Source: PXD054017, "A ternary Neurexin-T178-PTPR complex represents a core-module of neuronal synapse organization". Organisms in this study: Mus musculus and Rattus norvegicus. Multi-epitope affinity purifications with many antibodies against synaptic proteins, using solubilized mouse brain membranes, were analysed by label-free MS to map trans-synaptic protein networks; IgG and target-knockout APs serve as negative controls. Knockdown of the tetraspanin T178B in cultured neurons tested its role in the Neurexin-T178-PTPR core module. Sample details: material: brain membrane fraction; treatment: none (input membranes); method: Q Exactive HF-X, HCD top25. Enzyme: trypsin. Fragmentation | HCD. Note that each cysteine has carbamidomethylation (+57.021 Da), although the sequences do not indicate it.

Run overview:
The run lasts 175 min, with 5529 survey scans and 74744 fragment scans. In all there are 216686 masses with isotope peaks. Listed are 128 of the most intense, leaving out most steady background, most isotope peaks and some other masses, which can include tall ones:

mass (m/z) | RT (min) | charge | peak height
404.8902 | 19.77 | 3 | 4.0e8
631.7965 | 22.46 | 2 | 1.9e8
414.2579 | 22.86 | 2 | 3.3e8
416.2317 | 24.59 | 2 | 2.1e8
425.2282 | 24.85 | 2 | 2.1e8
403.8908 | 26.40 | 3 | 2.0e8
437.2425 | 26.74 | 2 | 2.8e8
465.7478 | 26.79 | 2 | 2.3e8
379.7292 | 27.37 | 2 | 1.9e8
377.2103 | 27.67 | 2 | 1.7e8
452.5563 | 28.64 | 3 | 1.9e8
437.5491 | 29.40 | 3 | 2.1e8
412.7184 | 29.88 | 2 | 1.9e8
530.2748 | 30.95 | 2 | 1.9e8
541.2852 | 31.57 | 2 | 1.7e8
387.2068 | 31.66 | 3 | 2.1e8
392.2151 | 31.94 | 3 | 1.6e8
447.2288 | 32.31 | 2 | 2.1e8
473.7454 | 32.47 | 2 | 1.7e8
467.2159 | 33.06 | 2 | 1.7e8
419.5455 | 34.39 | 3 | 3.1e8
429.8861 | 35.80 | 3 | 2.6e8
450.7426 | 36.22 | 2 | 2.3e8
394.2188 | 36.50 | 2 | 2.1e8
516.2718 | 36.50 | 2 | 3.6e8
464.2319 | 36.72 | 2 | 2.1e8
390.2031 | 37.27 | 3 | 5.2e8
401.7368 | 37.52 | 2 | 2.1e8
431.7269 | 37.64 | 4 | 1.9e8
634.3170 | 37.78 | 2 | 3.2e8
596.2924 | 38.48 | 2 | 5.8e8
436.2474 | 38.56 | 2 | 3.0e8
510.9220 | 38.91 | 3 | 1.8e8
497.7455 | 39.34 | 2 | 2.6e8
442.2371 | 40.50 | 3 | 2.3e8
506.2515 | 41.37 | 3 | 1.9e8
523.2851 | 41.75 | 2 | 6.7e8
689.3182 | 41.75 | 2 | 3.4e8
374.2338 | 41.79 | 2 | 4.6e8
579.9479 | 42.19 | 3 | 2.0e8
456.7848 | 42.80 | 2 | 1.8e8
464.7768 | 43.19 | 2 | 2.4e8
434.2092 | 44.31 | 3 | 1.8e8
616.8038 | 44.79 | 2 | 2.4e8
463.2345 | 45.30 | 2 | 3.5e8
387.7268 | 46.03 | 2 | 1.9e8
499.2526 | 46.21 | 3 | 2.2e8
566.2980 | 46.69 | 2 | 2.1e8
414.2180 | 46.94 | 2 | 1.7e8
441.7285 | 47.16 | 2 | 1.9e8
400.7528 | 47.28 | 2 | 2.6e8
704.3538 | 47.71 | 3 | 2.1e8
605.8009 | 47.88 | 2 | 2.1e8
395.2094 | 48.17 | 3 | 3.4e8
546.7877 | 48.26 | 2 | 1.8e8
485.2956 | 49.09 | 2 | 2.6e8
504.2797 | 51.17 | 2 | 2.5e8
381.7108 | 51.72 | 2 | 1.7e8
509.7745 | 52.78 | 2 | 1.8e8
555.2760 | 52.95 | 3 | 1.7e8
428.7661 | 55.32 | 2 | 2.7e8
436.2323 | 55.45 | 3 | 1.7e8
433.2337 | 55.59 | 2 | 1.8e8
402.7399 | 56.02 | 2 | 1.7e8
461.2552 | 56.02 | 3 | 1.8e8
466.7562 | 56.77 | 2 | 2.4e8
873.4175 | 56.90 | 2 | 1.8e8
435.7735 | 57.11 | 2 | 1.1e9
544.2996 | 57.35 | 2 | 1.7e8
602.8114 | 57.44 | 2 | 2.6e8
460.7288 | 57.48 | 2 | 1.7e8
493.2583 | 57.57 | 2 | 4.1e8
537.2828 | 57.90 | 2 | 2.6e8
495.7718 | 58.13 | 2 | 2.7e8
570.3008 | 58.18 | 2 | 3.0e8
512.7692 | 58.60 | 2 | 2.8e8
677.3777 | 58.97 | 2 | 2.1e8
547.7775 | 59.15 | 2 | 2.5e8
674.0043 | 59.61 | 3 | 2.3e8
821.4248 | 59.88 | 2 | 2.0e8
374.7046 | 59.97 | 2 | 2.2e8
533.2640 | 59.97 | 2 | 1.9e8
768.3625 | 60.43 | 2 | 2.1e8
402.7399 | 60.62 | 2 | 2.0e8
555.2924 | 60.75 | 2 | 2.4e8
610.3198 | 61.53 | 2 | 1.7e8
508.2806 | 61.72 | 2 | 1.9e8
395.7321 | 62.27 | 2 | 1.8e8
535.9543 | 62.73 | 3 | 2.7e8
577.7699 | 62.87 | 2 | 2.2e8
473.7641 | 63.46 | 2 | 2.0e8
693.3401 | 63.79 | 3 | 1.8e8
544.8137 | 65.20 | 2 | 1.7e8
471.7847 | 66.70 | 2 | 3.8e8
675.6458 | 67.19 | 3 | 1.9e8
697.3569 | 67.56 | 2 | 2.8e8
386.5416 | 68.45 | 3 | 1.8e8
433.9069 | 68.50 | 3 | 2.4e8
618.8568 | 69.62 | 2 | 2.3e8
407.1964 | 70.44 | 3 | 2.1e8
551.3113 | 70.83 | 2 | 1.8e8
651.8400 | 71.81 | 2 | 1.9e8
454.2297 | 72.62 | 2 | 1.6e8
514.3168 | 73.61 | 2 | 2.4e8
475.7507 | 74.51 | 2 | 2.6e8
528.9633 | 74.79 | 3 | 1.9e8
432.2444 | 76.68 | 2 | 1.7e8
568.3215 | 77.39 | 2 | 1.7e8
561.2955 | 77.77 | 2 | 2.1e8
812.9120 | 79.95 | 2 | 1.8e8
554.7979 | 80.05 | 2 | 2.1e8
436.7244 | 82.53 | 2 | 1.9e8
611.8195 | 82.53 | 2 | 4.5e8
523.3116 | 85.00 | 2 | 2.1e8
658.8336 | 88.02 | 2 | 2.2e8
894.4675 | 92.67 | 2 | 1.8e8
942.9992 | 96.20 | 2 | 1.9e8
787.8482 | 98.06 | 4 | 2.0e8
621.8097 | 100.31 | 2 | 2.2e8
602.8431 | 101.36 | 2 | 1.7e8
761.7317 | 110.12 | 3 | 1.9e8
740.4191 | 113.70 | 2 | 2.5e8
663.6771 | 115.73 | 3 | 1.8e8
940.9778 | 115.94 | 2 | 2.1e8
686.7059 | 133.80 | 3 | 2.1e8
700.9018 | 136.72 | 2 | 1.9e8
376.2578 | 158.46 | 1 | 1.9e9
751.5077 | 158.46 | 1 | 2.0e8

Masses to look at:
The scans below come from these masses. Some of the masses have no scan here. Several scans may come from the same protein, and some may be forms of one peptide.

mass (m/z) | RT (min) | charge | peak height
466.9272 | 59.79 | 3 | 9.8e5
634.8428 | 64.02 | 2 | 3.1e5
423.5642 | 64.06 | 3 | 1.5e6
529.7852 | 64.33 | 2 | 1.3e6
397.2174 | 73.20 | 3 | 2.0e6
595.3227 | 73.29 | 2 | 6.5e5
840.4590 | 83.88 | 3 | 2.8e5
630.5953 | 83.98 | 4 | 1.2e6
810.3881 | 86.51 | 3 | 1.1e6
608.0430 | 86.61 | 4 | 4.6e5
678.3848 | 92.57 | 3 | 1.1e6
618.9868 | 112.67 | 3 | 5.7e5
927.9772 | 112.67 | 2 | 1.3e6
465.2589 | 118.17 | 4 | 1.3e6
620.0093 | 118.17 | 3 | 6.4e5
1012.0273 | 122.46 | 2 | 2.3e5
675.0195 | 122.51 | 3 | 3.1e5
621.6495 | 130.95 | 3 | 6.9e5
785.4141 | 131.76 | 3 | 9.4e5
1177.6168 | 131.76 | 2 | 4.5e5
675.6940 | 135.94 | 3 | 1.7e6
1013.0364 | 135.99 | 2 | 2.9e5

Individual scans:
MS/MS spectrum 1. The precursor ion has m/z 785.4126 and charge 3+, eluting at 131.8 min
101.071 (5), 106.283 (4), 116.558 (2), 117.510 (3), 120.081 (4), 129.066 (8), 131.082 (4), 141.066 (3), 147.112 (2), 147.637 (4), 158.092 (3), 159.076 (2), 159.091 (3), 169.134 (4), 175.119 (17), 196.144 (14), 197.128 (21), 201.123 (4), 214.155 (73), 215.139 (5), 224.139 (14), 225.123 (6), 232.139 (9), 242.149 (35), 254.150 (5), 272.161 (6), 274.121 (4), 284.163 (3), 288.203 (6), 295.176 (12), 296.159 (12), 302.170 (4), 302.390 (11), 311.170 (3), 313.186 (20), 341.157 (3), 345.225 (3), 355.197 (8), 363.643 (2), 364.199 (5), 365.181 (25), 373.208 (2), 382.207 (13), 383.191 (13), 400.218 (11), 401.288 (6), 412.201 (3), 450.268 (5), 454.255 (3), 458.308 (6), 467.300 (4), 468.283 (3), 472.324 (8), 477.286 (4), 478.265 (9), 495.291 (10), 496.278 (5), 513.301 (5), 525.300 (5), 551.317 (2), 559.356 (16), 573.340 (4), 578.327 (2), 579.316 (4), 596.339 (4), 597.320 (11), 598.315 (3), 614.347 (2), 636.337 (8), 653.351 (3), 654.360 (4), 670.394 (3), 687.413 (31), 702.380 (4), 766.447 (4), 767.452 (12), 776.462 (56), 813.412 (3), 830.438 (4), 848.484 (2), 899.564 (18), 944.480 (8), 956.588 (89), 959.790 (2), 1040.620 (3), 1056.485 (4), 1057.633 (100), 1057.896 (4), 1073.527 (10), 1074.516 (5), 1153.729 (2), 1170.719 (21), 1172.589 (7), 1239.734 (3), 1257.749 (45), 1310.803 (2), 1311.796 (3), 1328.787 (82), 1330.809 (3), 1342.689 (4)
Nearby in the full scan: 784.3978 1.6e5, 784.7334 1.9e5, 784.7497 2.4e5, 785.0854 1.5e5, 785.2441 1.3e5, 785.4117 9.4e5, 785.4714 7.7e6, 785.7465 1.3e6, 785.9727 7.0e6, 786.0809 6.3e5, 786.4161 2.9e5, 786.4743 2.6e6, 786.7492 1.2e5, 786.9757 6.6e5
Annotation: 175.119 -> y1, 232.139 -> y2, 345.225 -> y3, 458.308 -> y4, 573.340 -> y5, 702.380 -> y6, 830.438 -> y7, 944.480 -> y8, 1073.527 -> y9, 1172.589 -> y10, 1342.689 -> y12, 813.412 -> y14++, 274.121 -> b2, 158.092 -> y1-NH3, 1056.485 -> y9-NH3, 101.071 -> Imm-Q, 159.091 -> Imm-W, 1074.516 -> y9 iso1
Candidates:
1) ICTIGIAPWGIVENQEDLIGR	0.90
Protein: Transient receptor potential cation channel subfamily M member 3 (Trpm3, J9SQF3)

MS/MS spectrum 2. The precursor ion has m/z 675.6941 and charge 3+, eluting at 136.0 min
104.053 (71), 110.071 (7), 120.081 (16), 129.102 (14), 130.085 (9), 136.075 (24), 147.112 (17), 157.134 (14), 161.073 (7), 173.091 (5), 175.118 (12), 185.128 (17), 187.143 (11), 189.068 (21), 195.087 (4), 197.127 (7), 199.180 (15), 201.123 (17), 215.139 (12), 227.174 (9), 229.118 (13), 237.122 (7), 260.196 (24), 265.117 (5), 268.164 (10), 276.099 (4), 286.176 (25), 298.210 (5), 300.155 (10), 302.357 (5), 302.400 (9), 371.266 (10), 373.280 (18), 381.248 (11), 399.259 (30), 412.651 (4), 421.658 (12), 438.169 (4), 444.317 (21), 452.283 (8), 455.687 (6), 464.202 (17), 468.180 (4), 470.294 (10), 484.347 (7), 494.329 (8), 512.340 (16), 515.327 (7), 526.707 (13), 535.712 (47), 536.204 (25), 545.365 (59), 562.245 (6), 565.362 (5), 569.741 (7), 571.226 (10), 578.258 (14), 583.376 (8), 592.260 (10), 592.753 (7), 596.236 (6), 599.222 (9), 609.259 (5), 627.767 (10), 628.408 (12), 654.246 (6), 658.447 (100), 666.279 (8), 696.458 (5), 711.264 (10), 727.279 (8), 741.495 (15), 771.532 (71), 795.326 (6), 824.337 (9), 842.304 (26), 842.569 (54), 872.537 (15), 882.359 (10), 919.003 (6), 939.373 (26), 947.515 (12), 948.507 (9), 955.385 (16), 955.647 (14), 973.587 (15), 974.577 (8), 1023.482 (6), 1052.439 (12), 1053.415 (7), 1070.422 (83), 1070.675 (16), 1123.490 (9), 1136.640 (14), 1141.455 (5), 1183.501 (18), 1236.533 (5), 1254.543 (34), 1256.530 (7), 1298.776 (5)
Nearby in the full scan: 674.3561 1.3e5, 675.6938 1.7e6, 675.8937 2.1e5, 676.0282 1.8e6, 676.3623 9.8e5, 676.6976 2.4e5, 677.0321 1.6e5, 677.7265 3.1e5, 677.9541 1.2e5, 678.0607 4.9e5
Annotation: 147.112 -> y1, 260.196 -> y2, 373.280 -> y3, 187.143 -> y3++, 444.317 -> y4, 545.365 -> y5, 658.447 -> y6, 771.532 -> y7, 842.569 -> y8, 955.647 -> y9, 1070.675 -> y10, 1298.776 -> y12, 919.003 -> y17++, 947.515 -> y18++, 189.068 -> b2, 276.099 -> b3, 599.222 -> b6, 727.279 -> b7, 842.304 -> b8, 421.658 -> b8++, 955.385 -> b9, 1070.422 -> b10, 535.712 -> b10++, 1183.501 -> b11, 592.260 -> b11++, 1254.543 -> b12, 627.767 -> b12++, 129.102 -> y1-H2O, 130.085 -> y1-NH3, 583.376 -> y11-H2O++, 412.651 -> b8-H2O++, 526.707 -> b10-H2O++, 1236.533 -> b12-H2O, 161.073 -> a2, 571.226 -> a6, 157.134 -> internal LA-CO, 173.091 -> internal TA, 185.128 -> internal LA, 195.087 -> internal GH, 197.127 -> internal LT-H2O, 199.180 -> internal IL-CO, 201.123 -> internal DI-CO, 215.139 -> internal LT, 227.174 -> internal IL, 229.118 -> internal DI, 268.164 -> internal LTA-H2O, 286.176 -> internal LTA, 298.210 -> internal LAI, 300.155 -> internal DLA, 399.259 -> internal AILT, 438.169 -> internal GHQD, 104.053 -> Imm-M, 110.071 -> Imm-H, 592.753 -> b11++ iso1
Candidates:
1) MGSEGHQDIDLAILTALLK	0.99
Protein: Transient receptor potential cation channel subfamily M member 3 (Trpm3, J9SQF3)

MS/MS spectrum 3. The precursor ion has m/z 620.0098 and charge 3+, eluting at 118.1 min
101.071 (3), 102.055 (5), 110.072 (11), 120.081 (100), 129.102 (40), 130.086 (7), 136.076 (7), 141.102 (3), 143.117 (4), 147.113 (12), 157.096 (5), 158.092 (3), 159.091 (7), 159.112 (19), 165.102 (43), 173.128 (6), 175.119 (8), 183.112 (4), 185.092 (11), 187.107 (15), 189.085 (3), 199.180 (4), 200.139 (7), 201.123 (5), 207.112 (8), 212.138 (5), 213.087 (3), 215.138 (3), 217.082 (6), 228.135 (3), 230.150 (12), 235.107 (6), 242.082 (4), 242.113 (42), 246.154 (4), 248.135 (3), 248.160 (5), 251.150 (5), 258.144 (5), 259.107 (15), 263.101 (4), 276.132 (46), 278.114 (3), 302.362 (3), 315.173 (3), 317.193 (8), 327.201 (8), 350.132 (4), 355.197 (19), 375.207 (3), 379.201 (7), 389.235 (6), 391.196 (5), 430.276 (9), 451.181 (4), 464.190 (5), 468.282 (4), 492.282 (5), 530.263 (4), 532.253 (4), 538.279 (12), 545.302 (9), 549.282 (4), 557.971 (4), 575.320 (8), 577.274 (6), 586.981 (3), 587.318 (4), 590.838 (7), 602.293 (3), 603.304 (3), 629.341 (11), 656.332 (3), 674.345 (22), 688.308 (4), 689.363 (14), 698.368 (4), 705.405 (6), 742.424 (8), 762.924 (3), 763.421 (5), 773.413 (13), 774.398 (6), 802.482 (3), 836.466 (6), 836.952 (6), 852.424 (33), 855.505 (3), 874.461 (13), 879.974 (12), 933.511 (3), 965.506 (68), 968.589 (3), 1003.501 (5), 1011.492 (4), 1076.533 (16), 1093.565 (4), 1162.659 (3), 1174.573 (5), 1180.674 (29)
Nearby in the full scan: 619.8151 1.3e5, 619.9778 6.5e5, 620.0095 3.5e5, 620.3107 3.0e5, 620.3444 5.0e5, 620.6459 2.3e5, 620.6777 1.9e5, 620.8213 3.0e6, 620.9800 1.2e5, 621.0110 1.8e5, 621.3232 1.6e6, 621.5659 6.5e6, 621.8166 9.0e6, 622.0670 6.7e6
Annotation: 147.113 -> y1, 248.160 -> y2, 379.201 -> y3, 492.282 -> y4, 629.341 -> y5, 315.173 -> y5++, 742.424 -> y6, 855.505 -> y7, 968.589 -> y8, 1180.674 -> y10, 590.838 -> y10++, 705.405 -> y12++, 762.924 -> y13++, 836.466 -> y14++, 557.971 -> y14+++, 879.974 -> y15++, 586.981 -> y15+++, 187.107 -> b2, 1003.501 -> b9, 129.102 -> y1-H2O, 130.086 -> y1-NH3, 230.150 -> y2-H2O, 1162.659 -> y10-H2O, 159.112 -> a2, 327.201 -> internal TKP, 350.132 -> internal SFD, 451.181 -> internal SFDT, 110.072 -> Imm-H, 120.081 -> Imm-F, 587.318 -> y15+++ iso1, 763.421 -> y13++ iso1
Candidates:
1) VSFDTKPDLLLHLMTK	0.99
Protein: Transient receptor potential cation channel subfamily M member 3 (Trpm3, J9SQF3)

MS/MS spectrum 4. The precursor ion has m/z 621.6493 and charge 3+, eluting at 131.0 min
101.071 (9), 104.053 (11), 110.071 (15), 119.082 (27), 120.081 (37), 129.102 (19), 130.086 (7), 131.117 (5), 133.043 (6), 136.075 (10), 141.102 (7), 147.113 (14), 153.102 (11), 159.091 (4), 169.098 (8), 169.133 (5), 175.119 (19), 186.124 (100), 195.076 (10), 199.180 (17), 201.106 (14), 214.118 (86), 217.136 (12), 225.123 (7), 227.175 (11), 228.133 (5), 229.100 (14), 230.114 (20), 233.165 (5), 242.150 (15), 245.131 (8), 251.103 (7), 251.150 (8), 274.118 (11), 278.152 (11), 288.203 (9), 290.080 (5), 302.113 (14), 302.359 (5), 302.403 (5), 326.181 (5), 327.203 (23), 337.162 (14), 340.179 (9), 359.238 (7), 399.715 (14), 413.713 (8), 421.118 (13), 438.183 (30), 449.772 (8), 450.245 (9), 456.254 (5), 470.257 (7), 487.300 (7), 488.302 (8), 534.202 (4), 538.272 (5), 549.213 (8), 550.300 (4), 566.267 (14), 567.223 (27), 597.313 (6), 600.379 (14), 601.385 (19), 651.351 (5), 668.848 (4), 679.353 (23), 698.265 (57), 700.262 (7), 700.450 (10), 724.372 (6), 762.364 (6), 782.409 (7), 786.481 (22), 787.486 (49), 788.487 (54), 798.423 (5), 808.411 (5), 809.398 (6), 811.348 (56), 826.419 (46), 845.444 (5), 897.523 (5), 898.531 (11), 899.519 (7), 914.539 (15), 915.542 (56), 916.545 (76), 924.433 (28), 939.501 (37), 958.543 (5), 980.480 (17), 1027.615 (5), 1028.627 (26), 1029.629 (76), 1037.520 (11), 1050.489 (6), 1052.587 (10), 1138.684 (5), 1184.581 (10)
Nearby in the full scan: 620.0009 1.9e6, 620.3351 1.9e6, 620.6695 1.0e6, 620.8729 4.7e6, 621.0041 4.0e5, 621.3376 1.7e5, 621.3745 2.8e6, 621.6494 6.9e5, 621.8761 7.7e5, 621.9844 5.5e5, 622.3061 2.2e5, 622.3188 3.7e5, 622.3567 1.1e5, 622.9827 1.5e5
Annotation: 147.113 -> y1, 278.152 -> y2, 438.183 -> y3, 567.223 -> y4, 698.265 -> y5, 811.348 -> y6, 924.433 -> y7, 1037.520 -> y8, 1184.581 -> y9, 230.114 -> b2, 566.267 -> b5, 679.353 -> b6, 340.179 -> b6++, 826.419 -> b7, 413.713 -> b7++, 939.501 -> b8, 470.257 -> b8++, 1052.587 -> b9, 129.102 -> y1-H2O, 130.086 -> y1-NH3, 549.213 -> y4-H2O, 808.411 -> b7-H2O, 809.398 -> b7-NH3, 538.272 -> a5, 651.351 -> a6, 798.423 -> a7, 337.162 -> internal AQH, 421.118 -> internal MEC, 450.245 -> internal AQHL, 534.202 -> internal LMEC, 101.071 -> Imm-Q, 104.053 -> Imm-M, 110.071 -> Imm-H, 120.081 -> Imm-F, 133.043 -> Imm-C(cam)
Candidates:
1) TQAQHLFIILMECMK	0.99
Protein: Transient receptor potential cation channel subfamily M member 3 (Trpm3, J9SQF3)

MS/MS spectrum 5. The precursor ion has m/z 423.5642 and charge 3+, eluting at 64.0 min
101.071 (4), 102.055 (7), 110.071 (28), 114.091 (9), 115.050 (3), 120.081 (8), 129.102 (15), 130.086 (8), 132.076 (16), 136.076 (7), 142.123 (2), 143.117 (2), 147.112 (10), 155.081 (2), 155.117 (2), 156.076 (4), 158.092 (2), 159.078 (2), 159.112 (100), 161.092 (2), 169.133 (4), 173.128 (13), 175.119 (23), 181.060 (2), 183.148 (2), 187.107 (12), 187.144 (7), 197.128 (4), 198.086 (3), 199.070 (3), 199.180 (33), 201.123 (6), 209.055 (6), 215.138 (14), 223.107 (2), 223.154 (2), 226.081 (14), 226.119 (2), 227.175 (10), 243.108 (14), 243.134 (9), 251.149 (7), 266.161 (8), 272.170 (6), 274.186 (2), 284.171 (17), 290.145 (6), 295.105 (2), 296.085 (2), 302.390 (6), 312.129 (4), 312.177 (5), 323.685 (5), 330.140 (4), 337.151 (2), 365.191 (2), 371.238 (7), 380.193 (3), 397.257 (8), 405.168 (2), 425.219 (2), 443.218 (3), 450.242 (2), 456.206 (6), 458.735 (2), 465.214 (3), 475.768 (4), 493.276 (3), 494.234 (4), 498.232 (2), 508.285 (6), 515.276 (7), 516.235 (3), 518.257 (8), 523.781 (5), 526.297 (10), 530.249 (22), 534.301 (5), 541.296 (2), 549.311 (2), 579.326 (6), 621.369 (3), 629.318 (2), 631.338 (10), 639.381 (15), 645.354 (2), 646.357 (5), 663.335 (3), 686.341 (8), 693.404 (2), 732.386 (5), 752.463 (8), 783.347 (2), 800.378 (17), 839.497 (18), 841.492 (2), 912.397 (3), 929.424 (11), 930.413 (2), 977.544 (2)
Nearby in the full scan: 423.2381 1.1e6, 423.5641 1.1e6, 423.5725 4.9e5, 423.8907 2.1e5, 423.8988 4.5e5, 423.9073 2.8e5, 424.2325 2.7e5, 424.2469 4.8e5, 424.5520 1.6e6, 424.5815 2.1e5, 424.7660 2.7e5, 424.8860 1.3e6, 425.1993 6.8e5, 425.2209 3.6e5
Annotation: 175.119 -> y1, 312.177 -> y2, 443.218 -> y3, 530.249 -> y4, 629.318 -> y5, 686.341 -> y6, 800.378 -> y7, 929.424 -> y8, 465.214 -> y8++, 227.175 -> b2, 158.092 -> y1-NH3, 783.347 -> y7-NH3, 912.397 -> y8-NH3, 456.206 -> y8-H2O++, 199.180 -> a2, 102.055 -> Imm-E, 110.071 -> Imm-H, 930.413 -> y8 iso1
Candidates:
1) LLIENGVSMHR	0.99
Protein: Transient receptor potential cation channel subfamily M member 3 (Trpm3, J9SQF3)
Probably co-isolated: SVNQSLLELHK, charge 3, m/z 423.24; its peaks: 147.112 -> y1, 187.107 -> b2, 284.171 -> y2, 397.257 -> y3, 516.235 -> b5, 526.297 -> y4, 639.381 -> y5, 752.463 -> y6, 839.497 -> y7

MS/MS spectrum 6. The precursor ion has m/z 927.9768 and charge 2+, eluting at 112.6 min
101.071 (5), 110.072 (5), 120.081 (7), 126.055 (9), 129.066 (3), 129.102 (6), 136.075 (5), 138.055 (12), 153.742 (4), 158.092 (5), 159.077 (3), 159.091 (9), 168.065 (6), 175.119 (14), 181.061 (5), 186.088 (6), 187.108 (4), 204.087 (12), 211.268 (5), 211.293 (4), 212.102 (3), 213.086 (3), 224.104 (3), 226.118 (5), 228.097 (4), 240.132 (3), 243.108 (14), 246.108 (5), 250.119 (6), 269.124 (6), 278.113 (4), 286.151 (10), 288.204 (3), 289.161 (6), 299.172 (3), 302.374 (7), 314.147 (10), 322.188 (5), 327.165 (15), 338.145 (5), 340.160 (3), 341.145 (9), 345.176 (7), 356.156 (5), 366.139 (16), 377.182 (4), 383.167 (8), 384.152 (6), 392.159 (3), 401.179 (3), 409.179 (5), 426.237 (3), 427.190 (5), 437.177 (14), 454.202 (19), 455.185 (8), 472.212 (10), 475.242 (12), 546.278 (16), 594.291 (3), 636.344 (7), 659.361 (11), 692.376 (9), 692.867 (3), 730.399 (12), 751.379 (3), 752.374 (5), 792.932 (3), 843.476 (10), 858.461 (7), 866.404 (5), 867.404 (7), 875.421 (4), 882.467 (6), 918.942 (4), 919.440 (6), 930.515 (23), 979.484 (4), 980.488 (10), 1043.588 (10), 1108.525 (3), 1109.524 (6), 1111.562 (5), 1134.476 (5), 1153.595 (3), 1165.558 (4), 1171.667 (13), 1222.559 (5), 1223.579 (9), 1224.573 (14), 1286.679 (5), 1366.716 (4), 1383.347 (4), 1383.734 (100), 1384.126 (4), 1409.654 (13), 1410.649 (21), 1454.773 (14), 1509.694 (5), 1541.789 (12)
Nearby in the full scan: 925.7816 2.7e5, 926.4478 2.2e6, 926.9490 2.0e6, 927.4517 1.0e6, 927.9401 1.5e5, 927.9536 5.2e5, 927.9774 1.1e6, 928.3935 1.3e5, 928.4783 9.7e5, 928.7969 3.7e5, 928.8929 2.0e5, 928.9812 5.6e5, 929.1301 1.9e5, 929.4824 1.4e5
Annotation: 175.119 -> y1, 289.161 -> y2, 475.242 -> y3, 546.278 -> y4, 659.361 -> y5, 730.399 -> y6, 843.476 -> y7, 930.515 -> y8, 1043.588 -> y9, 1171.667 -> y10, 1286.679 -> y11, 1383.734 -> y12, 692.376 -> y12++, 1454.773 -> y13, 1541.789 -> y14, 129.066 -> b2, 243.108 -> b3, 314.147 -> b4, 401.179 -> b5, 472.212 -> b6, 158.092 -> y1-NH3, 1366.716 -> y12-NH3, 383.167 -> b5-H2O, 384.152 -> b5-NH3, 454.202 -> b6-H2O, 455.185 -> b6-NH3, 1108.525 -> b12-NH3, 101.071 -> a2, 286.151 -> a4, 159.077 -> internal AS, 186.088 -> internal AN, 213.086 -> internal PD, 327.165 -> internal ASAP, 341.145 -> internal PDQ, 159.091 -> Imm-W, 692.867 -> y12++ iso1
Candidates:
1) GANASAPDQLSLALAWNR	0.99
Protein: Transient receptor potential cation channel subfamily M member 3 (Trpm3, J9SQF3)
Probably co-isolated: VSGTVWNEIDDSQVFR, charge 2, m/z 926.45; its peaks: 187.108 -> b2, 322.188 -> y2, 345.176 -> b4, 636.344 -> y5, 751.379 -> y6, 866.404 -> y7, 979.484 -> y8, 1222.559 -> y10

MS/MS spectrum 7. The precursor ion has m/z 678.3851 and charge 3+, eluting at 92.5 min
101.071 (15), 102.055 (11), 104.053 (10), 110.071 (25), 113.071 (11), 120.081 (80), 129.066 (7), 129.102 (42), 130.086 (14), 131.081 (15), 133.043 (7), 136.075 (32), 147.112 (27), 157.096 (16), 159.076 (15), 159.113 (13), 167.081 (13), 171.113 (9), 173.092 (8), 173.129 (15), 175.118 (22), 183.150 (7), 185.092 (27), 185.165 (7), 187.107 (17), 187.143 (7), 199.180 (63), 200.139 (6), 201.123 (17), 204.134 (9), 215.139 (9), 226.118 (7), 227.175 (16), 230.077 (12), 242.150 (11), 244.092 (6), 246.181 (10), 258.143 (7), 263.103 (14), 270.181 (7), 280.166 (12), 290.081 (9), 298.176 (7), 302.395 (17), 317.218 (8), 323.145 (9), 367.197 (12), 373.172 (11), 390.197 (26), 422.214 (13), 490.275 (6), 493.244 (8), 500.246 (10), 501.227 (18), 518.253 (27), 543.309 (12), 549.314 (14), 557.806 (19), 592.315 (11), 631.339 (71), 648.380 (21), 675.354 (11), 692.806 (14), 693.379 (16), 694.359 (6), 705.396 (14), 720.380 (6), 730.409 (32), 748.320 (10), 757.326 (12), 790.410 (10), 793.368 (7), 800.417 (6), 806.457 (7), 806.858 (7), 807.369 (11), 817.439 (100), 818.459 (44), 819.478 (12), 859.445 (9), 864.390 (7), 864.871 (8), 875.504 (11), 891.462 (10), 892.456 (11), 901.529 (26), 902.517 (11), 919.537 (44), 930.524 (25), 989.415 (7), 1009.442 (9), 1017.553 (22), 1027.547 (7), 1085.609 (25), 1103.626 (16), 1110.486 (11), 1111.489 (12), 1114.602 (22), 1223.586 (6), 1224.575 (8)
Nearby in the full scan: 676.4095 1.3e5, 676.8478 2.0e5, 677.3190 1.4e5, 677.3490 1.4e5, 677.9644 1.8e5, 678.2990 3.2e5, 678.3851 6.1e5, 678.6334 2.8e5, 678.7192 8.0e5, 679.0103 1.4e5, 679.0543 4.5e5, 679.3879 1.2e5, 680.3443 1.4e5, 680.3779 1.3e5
Annotation: 147.112 -> y1, 390.197 -> y3, 518.253 -> y4, 631.339 -> y5, 730.409 -> y6, 817.439 -> y7, 930.524 -> y8, 1017.553 -> y9, 1114.602 -> y10, 557.806 -> y10++, 693.379 -> y13++, 227.175 -> b2, 549.314 -> b5, 648.380 -> b6, 705.396 -> b7, 919.537 -> b9, 1103.626 -> b11, 129.102 -> y1-H2O, 130.086 -> y1-NH3, 258.143 -> y2-H2O, 373.172 -> y3-NH3, 500.246 -> y4-H2O, 501.227 -> y4-NH3, 800.417 -> y7-NH3, 901.529 -> b9-H2O, 902.517 -> b9-NH3, 1085.609 -> b11-H2O, 543.309 -> b11-H2O++, 199.180 -> a2, 157.096 -> internal VG, 159.113 -> internal SV-CO, 167.081 -> internal PS-H2O, 171.113 -> internal IG, 173.129 -> internal SI-CO, 185.092 -> internal PS, 187.107 -> internal SV, 187.143 -> internal LT-CO, 201.123 -> internal SI, 215.139 -> internal LT, 242.150 -> internal LQ, 244.092 -> internal NE, 270.181 -> internal VGL, 280.166 -> internal PSI-H2O, 298.176 -> internal PSI, 323.145 -> internal GQH, 422.214 -> internal GQHV, 101.071 -> Imm-Q, 102.055 -> Imm-E, 110.071 -> Imm-H
Candidates:
1) LIGQHVGLTPSISVLQNEK	0.99
Protein: Transient receptor potential cation channel subfamily M member 3 (Trpm3, J9SQF3)

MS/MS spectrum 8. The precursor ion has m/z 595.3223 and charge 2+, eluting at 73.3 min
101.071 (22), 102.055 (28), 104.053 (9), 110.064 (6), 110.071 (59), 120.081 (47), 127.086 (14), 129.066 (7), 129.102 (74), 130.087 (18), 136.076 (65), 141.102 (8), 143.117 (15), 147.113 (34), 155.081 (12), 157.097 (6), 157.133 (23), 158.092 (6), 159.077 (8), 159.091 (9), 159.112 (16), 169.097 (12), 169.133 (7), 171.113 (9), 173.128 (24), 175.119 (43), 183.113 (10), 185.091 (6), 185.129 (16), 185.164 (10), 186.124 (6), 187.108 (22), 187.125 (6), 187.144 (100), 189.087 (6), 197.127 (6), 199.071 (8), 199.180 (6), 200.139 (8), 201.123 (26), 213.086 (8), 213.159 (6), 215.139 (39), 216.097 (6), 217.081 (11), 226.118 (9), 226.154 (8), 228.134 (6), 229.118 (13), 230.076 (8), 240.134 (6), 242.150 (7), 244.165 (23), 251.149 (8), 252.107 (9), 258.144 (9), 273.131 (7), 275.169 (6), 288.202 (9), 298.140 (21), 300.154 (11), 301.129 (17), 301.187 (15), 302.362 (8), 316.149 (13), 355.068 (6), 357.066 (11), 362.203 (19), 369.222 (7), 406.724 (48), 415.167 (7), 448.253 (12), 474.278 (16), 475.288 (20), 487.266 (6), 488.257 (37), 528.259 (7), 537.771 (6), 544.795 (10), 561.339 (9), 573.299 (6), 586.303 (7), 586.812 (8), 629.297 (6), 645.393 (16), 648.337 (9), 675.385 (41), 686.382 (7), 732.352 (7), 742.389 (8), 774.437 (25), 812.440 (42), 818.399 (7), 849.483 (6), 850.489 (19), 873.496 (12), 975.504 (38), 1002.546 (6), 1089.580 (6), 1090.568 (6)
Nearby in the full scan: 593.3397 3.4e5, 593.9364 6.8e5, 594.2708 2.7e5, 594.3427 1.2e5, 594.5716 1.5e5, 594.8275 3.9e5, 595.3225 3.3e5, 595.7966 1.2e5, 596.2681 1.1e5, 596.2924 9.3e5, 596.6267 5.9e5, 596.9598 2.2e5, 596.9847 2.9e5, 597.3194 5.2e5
Annotation: 147.113 -> y1, 244.165 -> y2, 301.187 -> y3, 448.253 -> y4, 561.339 -> y5, 675.385 -> y6, 812.440 -> y7, 406.724 -> y7++, 975.504 -> y8, 488.257 -> y8++, 544.795 -> y9++, 215.139 -> b2, 629.297 -> b5, 742.389 -> b6, 129.102 -> y1-H2O, 130.087 -> y1-NH3, 226.154 -> y2-H2O, 197.127 -> b2-H2O, 187.144 -> a2, 586.812 -> precursor-NH3++, 127.086 -> internal GP-CO, 155.081 -> internal GP, 200.139 -> internal NL-CO, 228.134 -> internal NL, 252.107 -> internal HN, 273.131 -> internal YH-CO, 301.129 -> internal YH, 415.167 -> internal YHN, 528.259 -> internal LYHN, 110.071 -> Imm-H, 120.081 -> Imm-F, 136.076 -> Imm-Y
Candidates:
1) TLYHNLFGPK	0.99
Protein: Transient receptor potential cation channel subfamily M member 3 (Trpm3, J9SQF3)
Probably co-isolated: VSEVEAVLSQK, charge 2, m/z 594.83; its peaks: 187.108 -> b2, 275.169 -> y2, 316.149 -> b3, 362.203 -> y3, 475.288 -> y4, 645.393 -> y6, 774.437 -> y7, 873.496 -> y8, 1002.546 -> y9, 1089.580 -> y10

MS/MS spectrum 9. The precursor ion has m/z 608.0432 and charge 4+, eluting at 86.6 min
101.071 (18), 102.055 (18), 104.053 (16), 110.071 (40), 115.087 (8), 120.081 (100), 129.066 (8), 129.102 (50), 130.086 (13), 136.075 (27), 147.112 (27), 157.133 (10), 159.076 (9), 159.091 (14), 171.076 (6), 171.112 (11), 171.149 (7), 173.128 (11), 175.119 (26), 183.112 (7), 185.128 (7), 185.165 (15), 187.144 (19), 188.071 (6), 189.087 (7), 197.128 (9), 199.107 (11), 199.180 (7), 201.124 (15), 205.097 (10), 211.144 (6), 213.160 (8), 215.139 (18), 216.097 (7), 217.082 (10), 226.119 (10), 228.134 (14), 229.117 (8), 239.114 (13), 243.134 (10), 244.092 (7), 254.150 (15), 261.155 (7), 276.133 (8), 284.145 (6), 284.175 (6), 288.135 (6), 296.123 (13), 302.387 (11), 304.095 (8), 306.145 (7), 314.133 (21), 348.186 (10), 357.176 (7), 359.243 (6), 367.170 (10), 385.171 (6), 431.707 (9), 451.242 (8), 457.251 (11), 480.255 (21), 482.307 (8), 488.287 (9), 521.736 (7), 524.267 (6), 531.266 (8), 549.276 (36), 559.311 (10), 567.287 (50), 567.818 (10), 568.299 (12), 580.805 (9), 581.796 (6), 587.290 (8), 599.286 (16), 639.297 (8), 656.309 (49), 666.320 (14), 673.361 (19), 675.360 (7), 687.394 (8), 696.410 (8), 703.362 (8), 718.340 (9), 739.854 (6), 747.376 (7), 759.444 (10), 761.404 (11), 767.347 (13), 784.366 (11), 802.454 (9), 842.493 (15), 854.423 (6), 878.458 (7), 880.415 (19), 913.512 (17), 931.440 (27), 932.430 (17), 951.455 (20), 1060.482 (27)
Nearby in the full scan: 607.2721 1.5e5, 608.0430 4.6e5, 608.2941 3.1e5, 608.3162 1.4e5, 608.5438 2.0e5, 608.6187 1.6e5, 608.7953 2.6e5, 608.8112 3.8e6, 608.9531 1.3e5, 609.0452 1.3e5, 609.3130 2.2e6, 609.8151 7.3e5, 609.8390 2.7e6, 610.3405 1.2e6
Annotation: 147.112 -> y1, 261.155 -> y2, 348.186 -> y3, 599.286 -> y6, 656.309 -> y7, 784.366 -> y8, 931.440 -> y9, 1060.482 -> y10, 587.290 -> y11++, 666.320 -> y13++, 739.854 -> y14++, 239.114 -> b2, 367.170 -> b3, 480.255 -> b4, 567.287 -> b5, 284.145 -> b5++, 880.415 -> b8, 951.455 -> b9, 129.102 -> y1-H2O, 130.086 -> y1-NH3, 767.347 -> y8-NH3, 521.736 -> y10-H2O++, 549.276 -> b5-H2O, 747.376 -> b7-H2O, 431.707 -> b8-H2O++, 159.076 -> internal GT, 171.112 -> internal PT-CO, 173.128 -> internal LS-CO, 183.112 -> internal LS-H2O, 187.144 -> internal TI-CO, 189.087 -> internal TD-CO, 197.128 -> internal TI-H2O, 199.107 -> internal PT, 201.124 -> internal LS, 205.097 -> internal FG, 215.139 -> internal TI, 217.082 -> internal TD, 243.134 -> internal IE, 276.133 -> internal FQ, 288.135 -> internal FGT-H2O, 296.123 -> internal PTD-H2O, 306.145 -> internal FGT, 314.133 -> internal PTD, 385.171 -> internal PTDA, 101.071 -> Imm-Q, 102.055 -> Imm-E, 110.071 -> Imm-H, 120.081 -> Imm-F, 568.299 -> b5 iso1, 932.430 -> y9 iso1
Candidates:
1) HTQLSPTDAFGTIEFQGGGHSNK	0.99
Protein: Transient receptor potential cation channel subfamily M member 3 (Trpm3, J9SQF3)

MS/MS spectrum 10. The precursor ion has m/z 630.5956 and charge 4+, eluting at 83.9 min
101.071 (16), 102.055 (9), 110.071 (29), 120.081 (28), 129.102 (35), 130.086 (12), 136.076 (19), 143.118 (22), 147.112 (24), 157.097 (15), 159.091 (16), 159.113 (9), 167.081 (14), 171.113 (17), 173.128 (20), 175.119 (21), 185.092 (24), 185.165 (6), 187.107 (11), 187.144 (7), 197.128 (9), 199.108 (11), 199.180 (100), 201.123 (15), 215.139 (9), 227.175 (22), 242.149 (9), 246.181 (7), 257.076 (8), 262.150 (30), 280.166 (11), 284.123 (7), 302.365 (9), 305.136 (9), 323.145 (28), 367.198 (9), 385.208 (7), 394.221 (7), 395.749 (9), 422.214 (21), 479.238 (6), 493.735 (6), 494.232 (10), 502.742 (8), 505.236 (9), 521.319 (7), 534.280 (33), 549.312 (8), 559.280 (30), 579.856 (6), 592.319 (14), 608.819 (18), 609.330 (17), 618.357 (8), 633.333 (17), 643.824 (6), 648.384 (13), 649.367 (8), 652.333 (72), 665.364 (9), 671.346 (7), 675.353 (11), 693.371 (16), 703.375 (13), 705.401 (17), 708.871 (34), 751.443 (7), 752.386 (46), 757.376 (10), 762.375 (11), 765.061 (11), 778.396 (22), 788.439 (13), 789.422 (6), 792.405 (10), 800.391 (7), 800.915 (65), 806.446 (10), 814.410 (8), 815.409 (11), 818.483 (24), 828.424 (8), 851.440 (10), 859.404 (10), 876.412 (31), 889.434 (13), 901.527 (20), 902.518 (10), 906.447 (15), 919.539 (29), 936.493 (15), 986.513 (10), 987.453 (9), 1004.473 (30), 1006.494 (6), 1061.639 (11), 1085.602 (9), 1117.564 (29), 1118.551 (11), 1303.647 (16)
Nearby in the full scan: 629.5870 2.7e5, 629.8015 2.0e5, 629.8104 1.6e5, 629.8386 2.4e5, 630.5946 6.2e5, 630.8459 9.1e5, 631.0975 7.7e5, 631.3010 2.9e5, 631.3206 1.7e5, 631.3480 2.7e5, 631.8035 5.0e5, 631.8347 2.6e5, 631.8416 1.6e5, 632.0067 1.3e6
Against scan 7, this peptide measures about 486.22 Da heavier. Shared peaks include that scan's b2, b5, b6, b7 and b9. Shifted by that mass: that scan's y1 to 633.333 (y5 here), y3 to 876.412 (y7 here), y4 to 1004.473 (y8 here), y5 to 1117.564 (y9 here), y7 to 1303.647 (y11 here).
Annotation: 175.119 -> y1, 262.150 -> y2, 505.236 -> y4, 633.333 -> y5, 762.375 -> y6, 876.412 -> y7, 1004.473 -> y8, 502.742 -> y8++, 1117.564 -> y9, 559.280 -> y9++, 608.819 -> y10++, 1303.647 -> y11, 652.333 -> y11++, 708.871 -> y12++, 752.386 -> y13++, 800.915 -> y14++, 534.280 -> y14+++, 851.440 -> y15++, 936.493 -> y17++, 703.375 -> y19+++, 765.061 -> y21+++, 227.175 -> b2, 549.312 -> b5, 648.384 -> b6, 705.401 -> b7, 818.483 -> b8, 919.539 -> b9, 859.404 -> y7-NH3, 987.453 -> y8-NH3, 493.735 -> y8-H2O++, 494.232 -> y8-NH3++, 643.824 -> y11-NH3++, 792.405 -> y14-NH3++, 901.527 -> b9-H2O, 902.518 -> b9-NH3, 1085.602 -> b11-H2O, 199.180 -> a2, 521.319 -> a5, 129.102 -> internal VG-CO, 143.118 -> internal IG-CO, 157.097 -> internal VG, 159.113 -> internal SV-CO, 167.081 -> internal PS-H2O, 171.113 -> internal IG, 173.128 -> internal SI-CO, 185.092 -> internal PS, 187.107 -> internal SV, 187.144 -> internal LT-CO, 197.128 -> internal LT-H2O, 199.108 -> internal TP, 201.123 -> internal SI, 215.139 -> internal LT, 242.149 -> internal LQ, 323.145 -> internal GQH, 385.208 -> internal PSIS, 422.214 -> internal GQHV, 101.071 -> Imm-Q, 102.055 -> Imm-E, 110.071 -> Imm-H, 609.330 -> y10++ iso1, 1118.551 -> y9 iso1
Candidates:
1) LIGQHVGLTPSISVLQNEKNESR	0.99
Protein: Transient receptor potential cation channel subfamily M member 3 (Trpm3, J9SQF3)

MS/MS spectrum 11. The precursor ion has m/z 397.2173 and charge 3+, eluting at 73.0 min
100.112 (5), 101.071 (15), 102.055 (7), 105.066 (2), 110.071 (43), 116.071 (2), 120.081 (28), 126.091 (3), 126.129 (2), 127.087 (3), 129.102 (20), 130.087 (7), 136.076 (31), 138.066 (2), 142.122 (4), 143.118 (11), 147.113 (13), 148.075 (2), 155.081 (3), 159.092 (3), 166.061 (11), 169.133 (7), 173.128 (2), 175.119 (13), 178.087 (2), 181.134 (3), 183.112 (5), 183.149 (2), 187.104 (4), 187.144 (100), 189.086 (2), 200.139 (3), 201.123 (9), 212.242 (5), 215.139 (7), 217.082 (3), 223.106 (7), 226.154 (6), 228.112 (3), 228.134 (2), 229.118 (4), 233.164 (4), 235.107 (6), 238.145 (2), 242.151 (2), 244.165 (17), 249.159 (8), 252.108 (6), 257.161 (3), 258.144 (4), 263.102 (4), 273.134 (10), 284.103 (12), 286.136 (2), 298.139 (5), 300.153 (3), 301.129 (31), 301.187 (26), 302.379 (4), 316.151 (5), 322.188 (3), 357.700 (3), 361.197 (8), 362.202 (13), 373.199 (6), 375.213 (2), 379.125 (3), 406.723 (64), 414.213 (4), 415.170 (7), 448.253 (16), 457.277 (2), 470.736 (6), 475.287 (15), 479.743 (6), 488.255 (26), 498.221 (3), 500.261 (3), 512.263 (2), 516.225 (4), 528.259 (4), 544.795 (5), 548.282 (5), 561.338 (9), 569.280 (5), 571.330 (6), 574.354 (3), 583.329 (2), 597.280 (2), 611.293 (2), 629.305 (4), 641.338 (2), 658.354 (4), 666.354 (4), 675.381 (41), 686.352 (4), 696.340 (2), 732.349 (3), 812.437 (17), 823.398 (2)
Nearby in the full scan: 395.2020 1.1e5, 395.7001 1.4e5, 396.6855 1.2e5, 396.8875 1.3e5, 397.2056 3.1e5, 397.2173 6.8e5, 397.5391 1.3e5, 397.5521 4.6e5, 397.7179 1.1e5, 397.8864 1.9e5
Same neutral mass as scan 8, in a different charge state and at about the same time. Shared peaks include scan 8's y3, y4, y5, y6, y7, y7++, y8++ and y9++.
Annotation: 147.113 -> y1, 244.165 -> y2, 301.187 -> y3, 448.253 -> y4, 561.338 -> y5, 675.381 -> y6, 812.437 -> y7, 406.723 -> y7++, 488.255 -> y8++, 544.795 -> y9++, 215.139 -> b2, 629.305 -> b5, 129.102 -> y1-H2O, 130.087 -> y1-NH3, 226.154 -> y2-H2O, 658.354 -> y6-NH3, 479.743 -> y8-NH3++, 611.293 -> b5-H2O, 187.144 -> a2, 127.087 -> internal GP-CO, 155.081 -> internal GP, 200.139 -> internal NL-CO, 228.134 -> internal NL, 252.108 -> internal HN, 273.134 -> internal YH-CO, 301.129 -> internal YH, 414.213 -> internal LYH, 415.170 -> internal YHN, 512.263 -> internal HNLF, 528.259 -> internal LYHN, 110.071 -> Imm-H, 120.081 -> Imm-F, 136.076 -> Imm-Y
Candidates:
1) TLYHNLFGPK	0.99
Protein: Transient receptor potential cation channel subfamily M member 3 (Trpm3, J9SQF3)

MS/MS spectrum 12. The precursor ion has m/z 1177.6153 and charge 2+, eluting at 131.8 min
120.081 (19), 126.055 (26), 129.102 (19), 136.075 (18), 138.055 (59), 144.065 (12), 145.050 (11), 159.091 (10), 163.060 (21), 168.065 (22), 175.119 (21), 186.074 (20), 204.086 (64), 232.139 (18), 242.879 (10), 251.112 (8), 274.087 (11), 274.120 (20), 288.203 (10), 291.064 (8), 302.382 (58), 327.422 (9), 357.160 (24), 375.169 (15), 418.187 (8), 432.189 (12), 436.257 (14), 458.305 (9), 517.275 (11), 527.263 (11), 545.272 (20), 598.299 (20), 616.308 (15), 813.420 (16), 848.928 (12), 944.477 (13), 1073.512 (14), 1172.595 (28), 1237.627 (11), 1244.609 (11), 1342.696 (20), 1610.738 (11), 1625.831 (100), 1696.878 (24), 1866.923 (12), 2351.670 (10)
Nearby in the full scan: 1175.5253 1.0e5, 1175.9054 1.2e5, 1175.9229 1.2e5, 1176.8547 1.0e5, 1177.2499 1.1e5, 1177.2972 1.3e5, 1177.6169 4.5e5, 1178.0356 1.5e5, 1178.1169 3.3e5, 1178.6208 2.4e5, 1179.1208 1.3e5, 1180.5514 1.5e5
The same neutral mass as scan 1, at another charge and at about the same time. The peaks in common include scan 1's y1, y2, y4, y8, y9, y10, y12 and y14++.
Annotation: 175.119 -> y1, 232.139 -> y2, 458.305 -> y4, 944.477 -> y8, 1073.512 -> y9, 1172.595 -> y10, 1342.696 -> y12, 1625.831 -> y14, 813.420 -> y14++, 1696.878 -> y15, 848.928 -> y15++, 1866.923 -> y17, 274.120 -> b2, 375.169 -> b3, 545.272 -> b5, 357.160 -> b3-H2O, 527.263 -> b5-H2O, 517.275 -> a5, 432.189 -> internal CTIG, 159.091 -> Imm-W
Candidates:
1) ICTIGIAPWGIVENQEDLIGR	0.99
Protein: Transient receptor potential cation channel subfamily M member 3 (Trpm3, J9SQF3)

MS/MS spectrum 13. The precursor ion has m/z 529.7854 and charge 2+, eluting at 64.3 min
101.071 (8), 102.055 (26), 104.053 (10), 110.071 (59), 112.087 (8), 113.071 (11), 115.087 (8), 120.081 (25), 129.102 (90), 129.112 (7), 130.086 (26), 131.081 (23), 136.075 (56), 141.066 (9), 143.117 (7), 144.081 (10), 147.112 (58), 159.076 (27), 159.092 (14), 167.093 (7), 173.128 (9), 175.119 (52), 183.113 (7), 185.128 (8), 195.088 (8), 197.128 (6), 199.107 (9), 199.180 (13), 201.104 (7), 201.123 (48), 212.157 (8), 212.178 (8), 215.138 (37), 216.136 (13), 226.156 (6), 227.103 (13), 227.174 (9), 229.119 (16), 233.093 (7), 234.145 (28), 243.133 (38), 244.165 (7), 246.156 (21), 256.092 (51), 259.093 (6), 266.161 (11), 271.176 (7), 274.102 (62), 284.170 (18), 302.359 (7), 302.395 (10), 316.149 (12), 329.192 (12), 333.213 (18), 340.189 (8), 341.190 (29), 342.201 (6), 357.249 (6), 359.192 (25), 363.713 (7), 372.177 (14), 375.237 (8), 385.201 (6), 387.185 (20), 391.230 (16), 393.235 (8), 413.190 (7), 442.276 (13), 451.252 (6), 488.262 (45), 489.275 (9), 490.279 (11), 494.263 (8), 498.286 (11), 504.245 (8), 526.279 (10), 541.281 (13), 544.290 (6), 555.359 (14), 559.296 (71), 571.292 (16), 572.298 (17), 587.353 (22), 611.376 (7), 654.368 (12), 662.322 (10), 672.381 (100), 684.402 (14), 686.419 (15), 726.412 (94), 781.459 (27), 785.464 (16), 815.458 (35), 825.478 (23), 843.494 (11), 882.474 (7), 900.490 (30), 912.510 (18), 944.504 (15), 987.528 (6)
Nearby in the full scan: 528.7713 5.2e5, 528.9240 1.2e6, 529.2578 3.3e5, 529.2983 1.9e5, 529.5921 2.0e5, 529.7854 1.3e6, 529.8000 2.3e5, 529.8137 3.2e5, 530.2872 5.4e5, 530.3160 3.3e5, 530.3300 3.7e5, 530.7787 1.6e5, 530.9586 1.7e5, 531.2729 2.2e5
Annotation: 147.112 -> y1, 284.170 -> y2, 341.190 -> y3, 488.262 -> y4, 559.296 -> y5, 672.381 -> y6, 785.464 -> y7, 393.235 -> y7++, 900.490 -> y8, 987.528 -> y9, 494.263 -> y9++, 159.076 -> b2, 274.102 -> b3, 387.185 -> b4, 129.102 -> y1-H2O, 130.086 -> y1-NH3, 266.161 -> y2-H2O, 882.474 -> y8-H2O, 141.066 -> b2-H2O, 256.092 -> b3-H2O, 131.081 -> a2, 359.192 -> a4, 316.149 -> internal SDI, 342.201 -> internal DIL, 413.190 -> internal AFGH, 110.071 -> Imm-H, 120.081 -> Imm-F
Candidates:
1) ASDILAFGHK	0.99
Protein: Transient receptor potential cation channel subfamily M member 3 (Trpm3, J9SQF3)
Probably co-isolated: IEEVVLEAR, charge 2, m/z 529.30; its peaks: 175.119 -> y1, 243.133 -> b2, 246.156 -> y2, 372.177 -> b3, 587.353 -> y5, 686.419 -> y6, 815.458 -> y7, 944.504 -> y8

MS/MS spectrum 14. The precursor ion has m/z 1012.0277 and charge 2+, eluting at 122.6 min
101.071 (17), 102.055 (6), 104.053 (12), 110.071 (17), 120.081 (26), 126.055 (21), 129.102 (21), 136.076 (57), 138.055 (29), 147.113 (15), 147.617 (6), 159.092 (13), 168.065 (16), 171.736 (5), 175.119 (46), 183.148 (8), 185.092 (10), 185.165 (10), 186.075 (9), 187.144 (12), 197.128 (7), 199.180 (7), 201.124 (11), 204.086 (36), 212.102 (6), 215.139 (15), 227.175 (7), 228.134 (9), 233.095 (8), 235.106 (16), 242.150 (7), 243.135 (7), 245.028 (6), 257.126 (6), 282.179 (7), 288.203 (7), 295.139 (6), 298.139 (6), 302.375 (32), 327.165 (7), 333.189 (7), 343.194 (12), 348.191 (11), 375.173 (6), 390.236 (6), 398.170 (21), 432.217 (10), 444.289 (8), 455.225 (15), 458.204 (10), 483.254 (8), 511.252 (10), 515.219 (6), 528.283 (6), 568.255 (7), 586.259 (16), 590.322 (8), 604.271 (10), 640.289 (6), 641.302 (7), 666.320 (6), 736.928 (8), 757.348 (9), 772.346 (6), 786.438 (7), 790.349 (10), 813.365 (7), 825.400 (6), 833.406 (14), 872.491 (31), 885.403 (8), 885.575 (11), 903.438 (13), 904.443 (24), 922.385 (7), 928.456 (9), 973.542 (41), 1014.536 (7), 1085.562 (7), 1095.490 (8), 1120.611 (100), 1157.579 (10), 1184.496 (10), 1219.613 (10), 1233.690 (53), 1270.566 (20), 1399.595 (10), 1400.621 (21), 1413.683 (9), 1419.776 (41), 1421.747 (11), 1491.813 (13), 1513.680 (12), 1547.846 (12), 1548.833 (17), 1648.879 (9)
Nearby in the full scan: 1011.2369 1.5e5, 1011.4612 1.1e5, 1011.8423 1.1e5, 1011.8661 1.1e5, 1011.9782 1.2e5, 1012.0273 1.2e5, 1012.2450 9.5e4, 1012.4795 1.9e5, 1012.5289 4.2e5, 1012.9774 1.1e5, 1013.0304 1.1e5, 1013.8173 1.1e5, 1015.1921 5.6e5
Annotation: 175.119 -> y1, 288.203 -> y2, 444.289 -> y4, 872.491 -> y9, 973.542 -> y10, 1120.611 -> y11, 1233.690 -> y12, 1419.776 -> y13, 1547.846 -> y15, 1648.879 -> y16, 375.173 -> b4, 604.271 -> b7, 790.349 -> b8, 903.438 -> b9, 458.204 -> b5-H2O, 586.259 -> b7-H2O, 772.346 -> b8-H2O, 104.053 -> Imm-M, 120.081 -> Imm-F, 159.092 -> Imm-W, 1548.833 -> y15 iso1
Candidates:
1) AAMTTGAWIFTGGVNTGVIR	0.99
Protein: Transient receptor potential cation channel subfamily M member 3 (Trpm3, J9SQF3)

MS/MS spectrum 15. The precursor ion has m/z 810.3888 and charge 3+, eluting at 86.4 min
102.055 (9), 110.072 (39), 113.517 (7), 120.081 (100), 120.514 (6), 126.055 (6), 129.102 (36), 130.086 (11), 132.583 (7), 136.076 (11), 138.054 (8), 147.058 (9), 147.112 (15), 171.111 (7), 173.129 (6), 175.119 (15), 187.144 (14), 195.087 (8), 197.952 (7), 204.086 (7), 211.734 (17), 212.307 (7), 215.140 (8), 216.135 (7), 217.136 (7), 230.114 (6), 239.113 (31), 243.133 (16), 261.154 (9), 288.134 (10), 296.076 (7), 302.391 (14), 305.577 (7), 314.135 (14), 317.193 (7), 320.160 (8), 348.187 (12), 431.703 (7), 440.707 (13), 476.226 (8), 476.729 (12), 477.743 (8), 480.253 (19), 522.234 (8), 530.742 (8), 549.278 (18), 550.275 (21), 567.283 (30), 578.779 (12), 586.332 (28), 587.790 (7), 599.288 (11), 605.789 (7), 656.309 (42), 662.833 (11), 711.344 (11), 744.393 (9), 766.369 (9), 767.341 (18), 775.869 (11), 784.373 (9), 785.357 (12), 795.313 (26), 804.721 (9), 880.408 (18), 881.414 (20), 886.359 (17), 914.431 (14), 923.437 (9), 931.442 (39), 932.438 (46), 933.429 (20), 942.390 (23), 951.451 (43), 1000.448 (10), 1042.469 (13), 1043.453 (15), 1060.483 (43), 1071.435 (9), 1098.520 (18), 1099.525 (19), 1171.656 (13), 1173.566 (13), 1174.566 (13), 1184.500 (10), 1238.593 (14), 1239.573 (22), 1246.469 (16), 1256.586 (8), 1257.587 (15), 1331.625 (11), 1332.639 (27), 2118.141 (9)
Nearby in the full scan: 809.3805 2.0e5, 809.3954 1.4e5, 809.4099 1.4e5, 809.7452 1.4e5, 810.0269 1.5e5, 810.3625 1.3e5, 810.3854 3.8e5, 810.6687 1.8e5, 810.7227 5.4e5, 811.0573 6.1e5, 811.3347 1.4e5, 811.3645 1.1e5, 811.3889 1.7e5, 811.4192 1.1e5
The same neutral mass as scan 9, at another charge and at about the same time. Shared peaks include that scan's y1, y2, y3, y6, y7, y8, y9 and y10.
Annotation: 147.112 -> y1, 261.154 -> y2, 348.187 -> y3, 243.133 -> y4++, 599.288 -> y6, 656.309 -> y7, 784.373 -> y8, 931.442 -> y9, 1060.483 -> y10, 530.742 -> y10++, 1173.566 -> y11, 1331.625 -> y13, 239.113 -> b2, 480.253 -> b4, 567.283 -> b5, 880.408 -> b8, 440.707 -> b8++, 951.451 -> b9, 476.226 -> b9++, 1098.520 -> b10, 1256.586 -> b12, 129.102 -> y1-H2O, 130.086 -> y1-NH3, 766.369 -> y8-H2O, 767.341 -> y8-NH3, 914.431 -> y9-NH3, 1042.469 -> y10-H2O, 1043.453 -> y10-NH3, 522.234 -> y10-NH3++, 578.779 -> y11-NH3++, 1257.587 -> y12-NH3, 923.437 -> y18-NH3++, 549.278 -> b5-H2O, 431.703 -> b8-H2O++, 933.429 -> b9-H2O, 1238.593 -> b12-H2O, 1239.573 -> b12-NH3, 804.721 -> precursor-NH3+++, 187.144 -> internal TI-CO, 195.087 -> internal GH, 215.140 -> internal TI, 230.114 -> internal TQ, 314.135 -> internal PTD, 102.055 -> Imm-E, 110.072 -> Imm-H, 120.081 -> Imm-F, 881.414 -> b8 iso1, 1099.525 -> b10 iso1, 1174.566 -> y11 iso1
Candidates:
1) HTQLSPTDAFGTIEFQGGGHSNK	0.99
Protein: Transient receptor potential cation channel subfamily M member 3 (Trpm3, J9SQF3)

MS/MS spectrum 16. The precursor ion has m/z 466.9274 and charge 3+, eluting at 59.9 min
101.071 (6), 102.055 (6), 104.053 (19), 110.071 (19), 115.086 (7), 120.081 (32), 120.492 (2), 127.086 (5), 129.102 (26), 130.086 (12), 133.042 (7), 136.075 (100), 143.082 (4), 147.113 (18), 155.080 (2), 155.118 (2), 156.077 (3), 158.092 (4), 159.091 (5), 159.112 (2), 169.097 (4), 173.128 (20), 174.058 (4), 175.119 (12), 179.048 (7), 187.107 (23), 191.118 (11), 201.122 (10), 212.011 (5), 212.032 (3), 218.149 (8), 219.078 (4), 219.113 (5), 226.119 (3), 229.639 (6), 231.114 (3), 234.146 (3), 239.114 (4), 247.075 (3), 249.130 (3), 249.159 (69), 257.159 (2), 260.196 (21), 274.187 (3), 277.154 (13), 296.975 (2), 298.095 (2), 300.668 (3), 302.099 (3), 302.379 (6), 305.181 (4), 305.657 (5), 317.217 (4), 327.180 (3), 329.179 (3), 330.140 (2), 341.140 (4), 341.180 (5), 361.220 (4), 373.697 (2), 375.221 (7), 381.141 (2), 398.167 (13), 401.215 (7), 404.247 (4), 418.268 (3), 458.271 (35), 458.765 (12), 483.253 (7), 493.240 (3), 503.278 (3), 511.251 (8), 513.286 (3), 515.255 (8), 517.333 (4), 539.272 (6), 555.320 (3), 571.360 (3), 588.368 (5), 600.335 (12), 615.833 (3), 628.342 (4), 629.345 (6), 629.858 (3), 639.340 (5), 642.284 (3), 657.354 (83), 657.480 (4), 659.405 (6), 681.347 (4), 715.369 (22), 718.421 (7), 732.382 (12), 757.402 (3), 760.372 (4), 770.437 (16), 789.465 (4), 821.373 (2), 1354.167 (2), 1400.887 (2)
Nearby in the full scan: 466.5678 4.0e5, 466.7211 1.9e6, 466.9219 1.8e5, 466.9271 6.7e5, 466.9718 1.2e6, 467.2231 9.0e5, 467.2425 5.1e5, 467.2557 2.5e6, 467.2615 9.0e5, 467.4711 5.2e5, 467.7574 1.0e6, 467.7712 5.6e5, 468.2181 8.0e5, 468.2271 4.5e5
Annotation: 175.119 -> y1, 274.187 -> y2, 361.220 -> y3, 458.271 -> y4, 229.639 -> y4++, 571.360 -> y5, 718.421 -> y6, 789.465 -> y7, 539.272 -> b4, 305.657 -> b5++, 681.347 -> b6, 341.180 -> b6++, 158.092 -> y1-NH3, 257.159 -> y2-NH3, 110.071 -> Imm-H, 120.081 -> Imm-F, 133.042 -> Imm-C(cam)
Candidates:
1) KLCHAAFLPSVR	0.99
Protein: Transient receptor potential cation channel subfamily M member 3 (Trpm3, J9SQF3)
Probably co-isolated: QFAALVASK, charge 2, m/z 467.77; its peaks: 147.113 -> y1, 234.146 -> y2, 305.181 -> y3, 404.247 -> y4, 517.333 -> y5, 588.368 -> y6, 659.405 -> y7

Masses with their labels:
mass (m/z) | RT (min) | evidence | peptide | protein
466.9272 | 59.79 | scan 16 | KLCHAAFLPSVR | Trpm3
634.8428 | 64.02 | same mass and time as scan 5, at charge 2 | LLIENGVSMHR | Trpm3
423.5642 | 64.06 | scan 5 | LLIENGVSMHR | Trpm3
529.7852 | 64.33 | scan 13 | ASDILAFGHK | Trpm3
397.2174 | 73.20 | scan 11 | TLYHNLFGPK | Trpm3
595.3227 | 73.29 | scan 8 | TLYHNLFGPK | Trpm3
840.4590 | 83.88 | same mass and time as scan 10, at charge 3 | LIGQHVGLTPSISVLQNEKNESR | Trpm3
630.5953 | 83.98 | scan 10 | LIGQHVGLTPSISVLQNEKNESR | Trpm3
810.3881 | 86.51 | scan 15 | HTQLSPTDAFGTIEFQGGGHSNK | Trpm3
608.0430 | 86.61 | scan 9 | HTQLSPTDAFGTIEFQGGGHSNK | Trpm3
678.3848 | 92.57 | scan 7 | LIGQHVGLTPSISVLQNEK | Trpm3
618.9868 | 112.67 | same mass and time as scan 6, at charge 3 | GANASAPDQLSLALAWNR | Trpm3
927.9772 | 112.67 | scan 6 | GANASAPDQLSLALAWNR | Trpm3
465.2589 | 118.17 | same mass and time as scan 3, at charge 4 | VSFDTKPDLLLHLMTK | Trpm3
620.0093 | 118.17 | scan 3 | VSFDTKPDLLLHLMTK | Trpm3
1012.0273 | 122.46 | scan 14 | AAMTTGAWIFTGGVNTGVIR | Trpm3
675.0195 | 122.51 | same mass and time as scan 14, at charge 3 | AAMTTGAWIFTGGVNTGVIR | Trpm3
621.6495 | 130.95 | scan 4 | TQAQHLFIILMECMK | Trpm3
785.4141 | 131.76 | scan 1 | ICTIGIAPWGIVENQEDLIGR | Trpm3
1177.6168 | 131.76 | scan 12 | ICTIGIAPWGIVENQEDLIGR | Trpm3
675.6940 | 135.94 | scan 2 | MGSEGHQDIDLAILTALLK | Trpm3
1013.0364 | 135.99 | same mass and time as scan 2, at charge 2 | MGSEGHQDIDLAILTALLK | Trpm3

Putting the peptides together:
- Scans 1, 2, 3, 4, 5, 6, 7, 8, 9, 10, 11, 12, 13, 14, 15 and 16: 13 peptides of Transient receptor potential cation channel subfamily M member 3 (Trpm3, J9SQF3). These scans cover residues 45-56, 92-114, 130-152, 158-173, 210-229, 246-266, 393-402, 431-445, 455-491, 529-539 and 606-615 of its 1732 residues.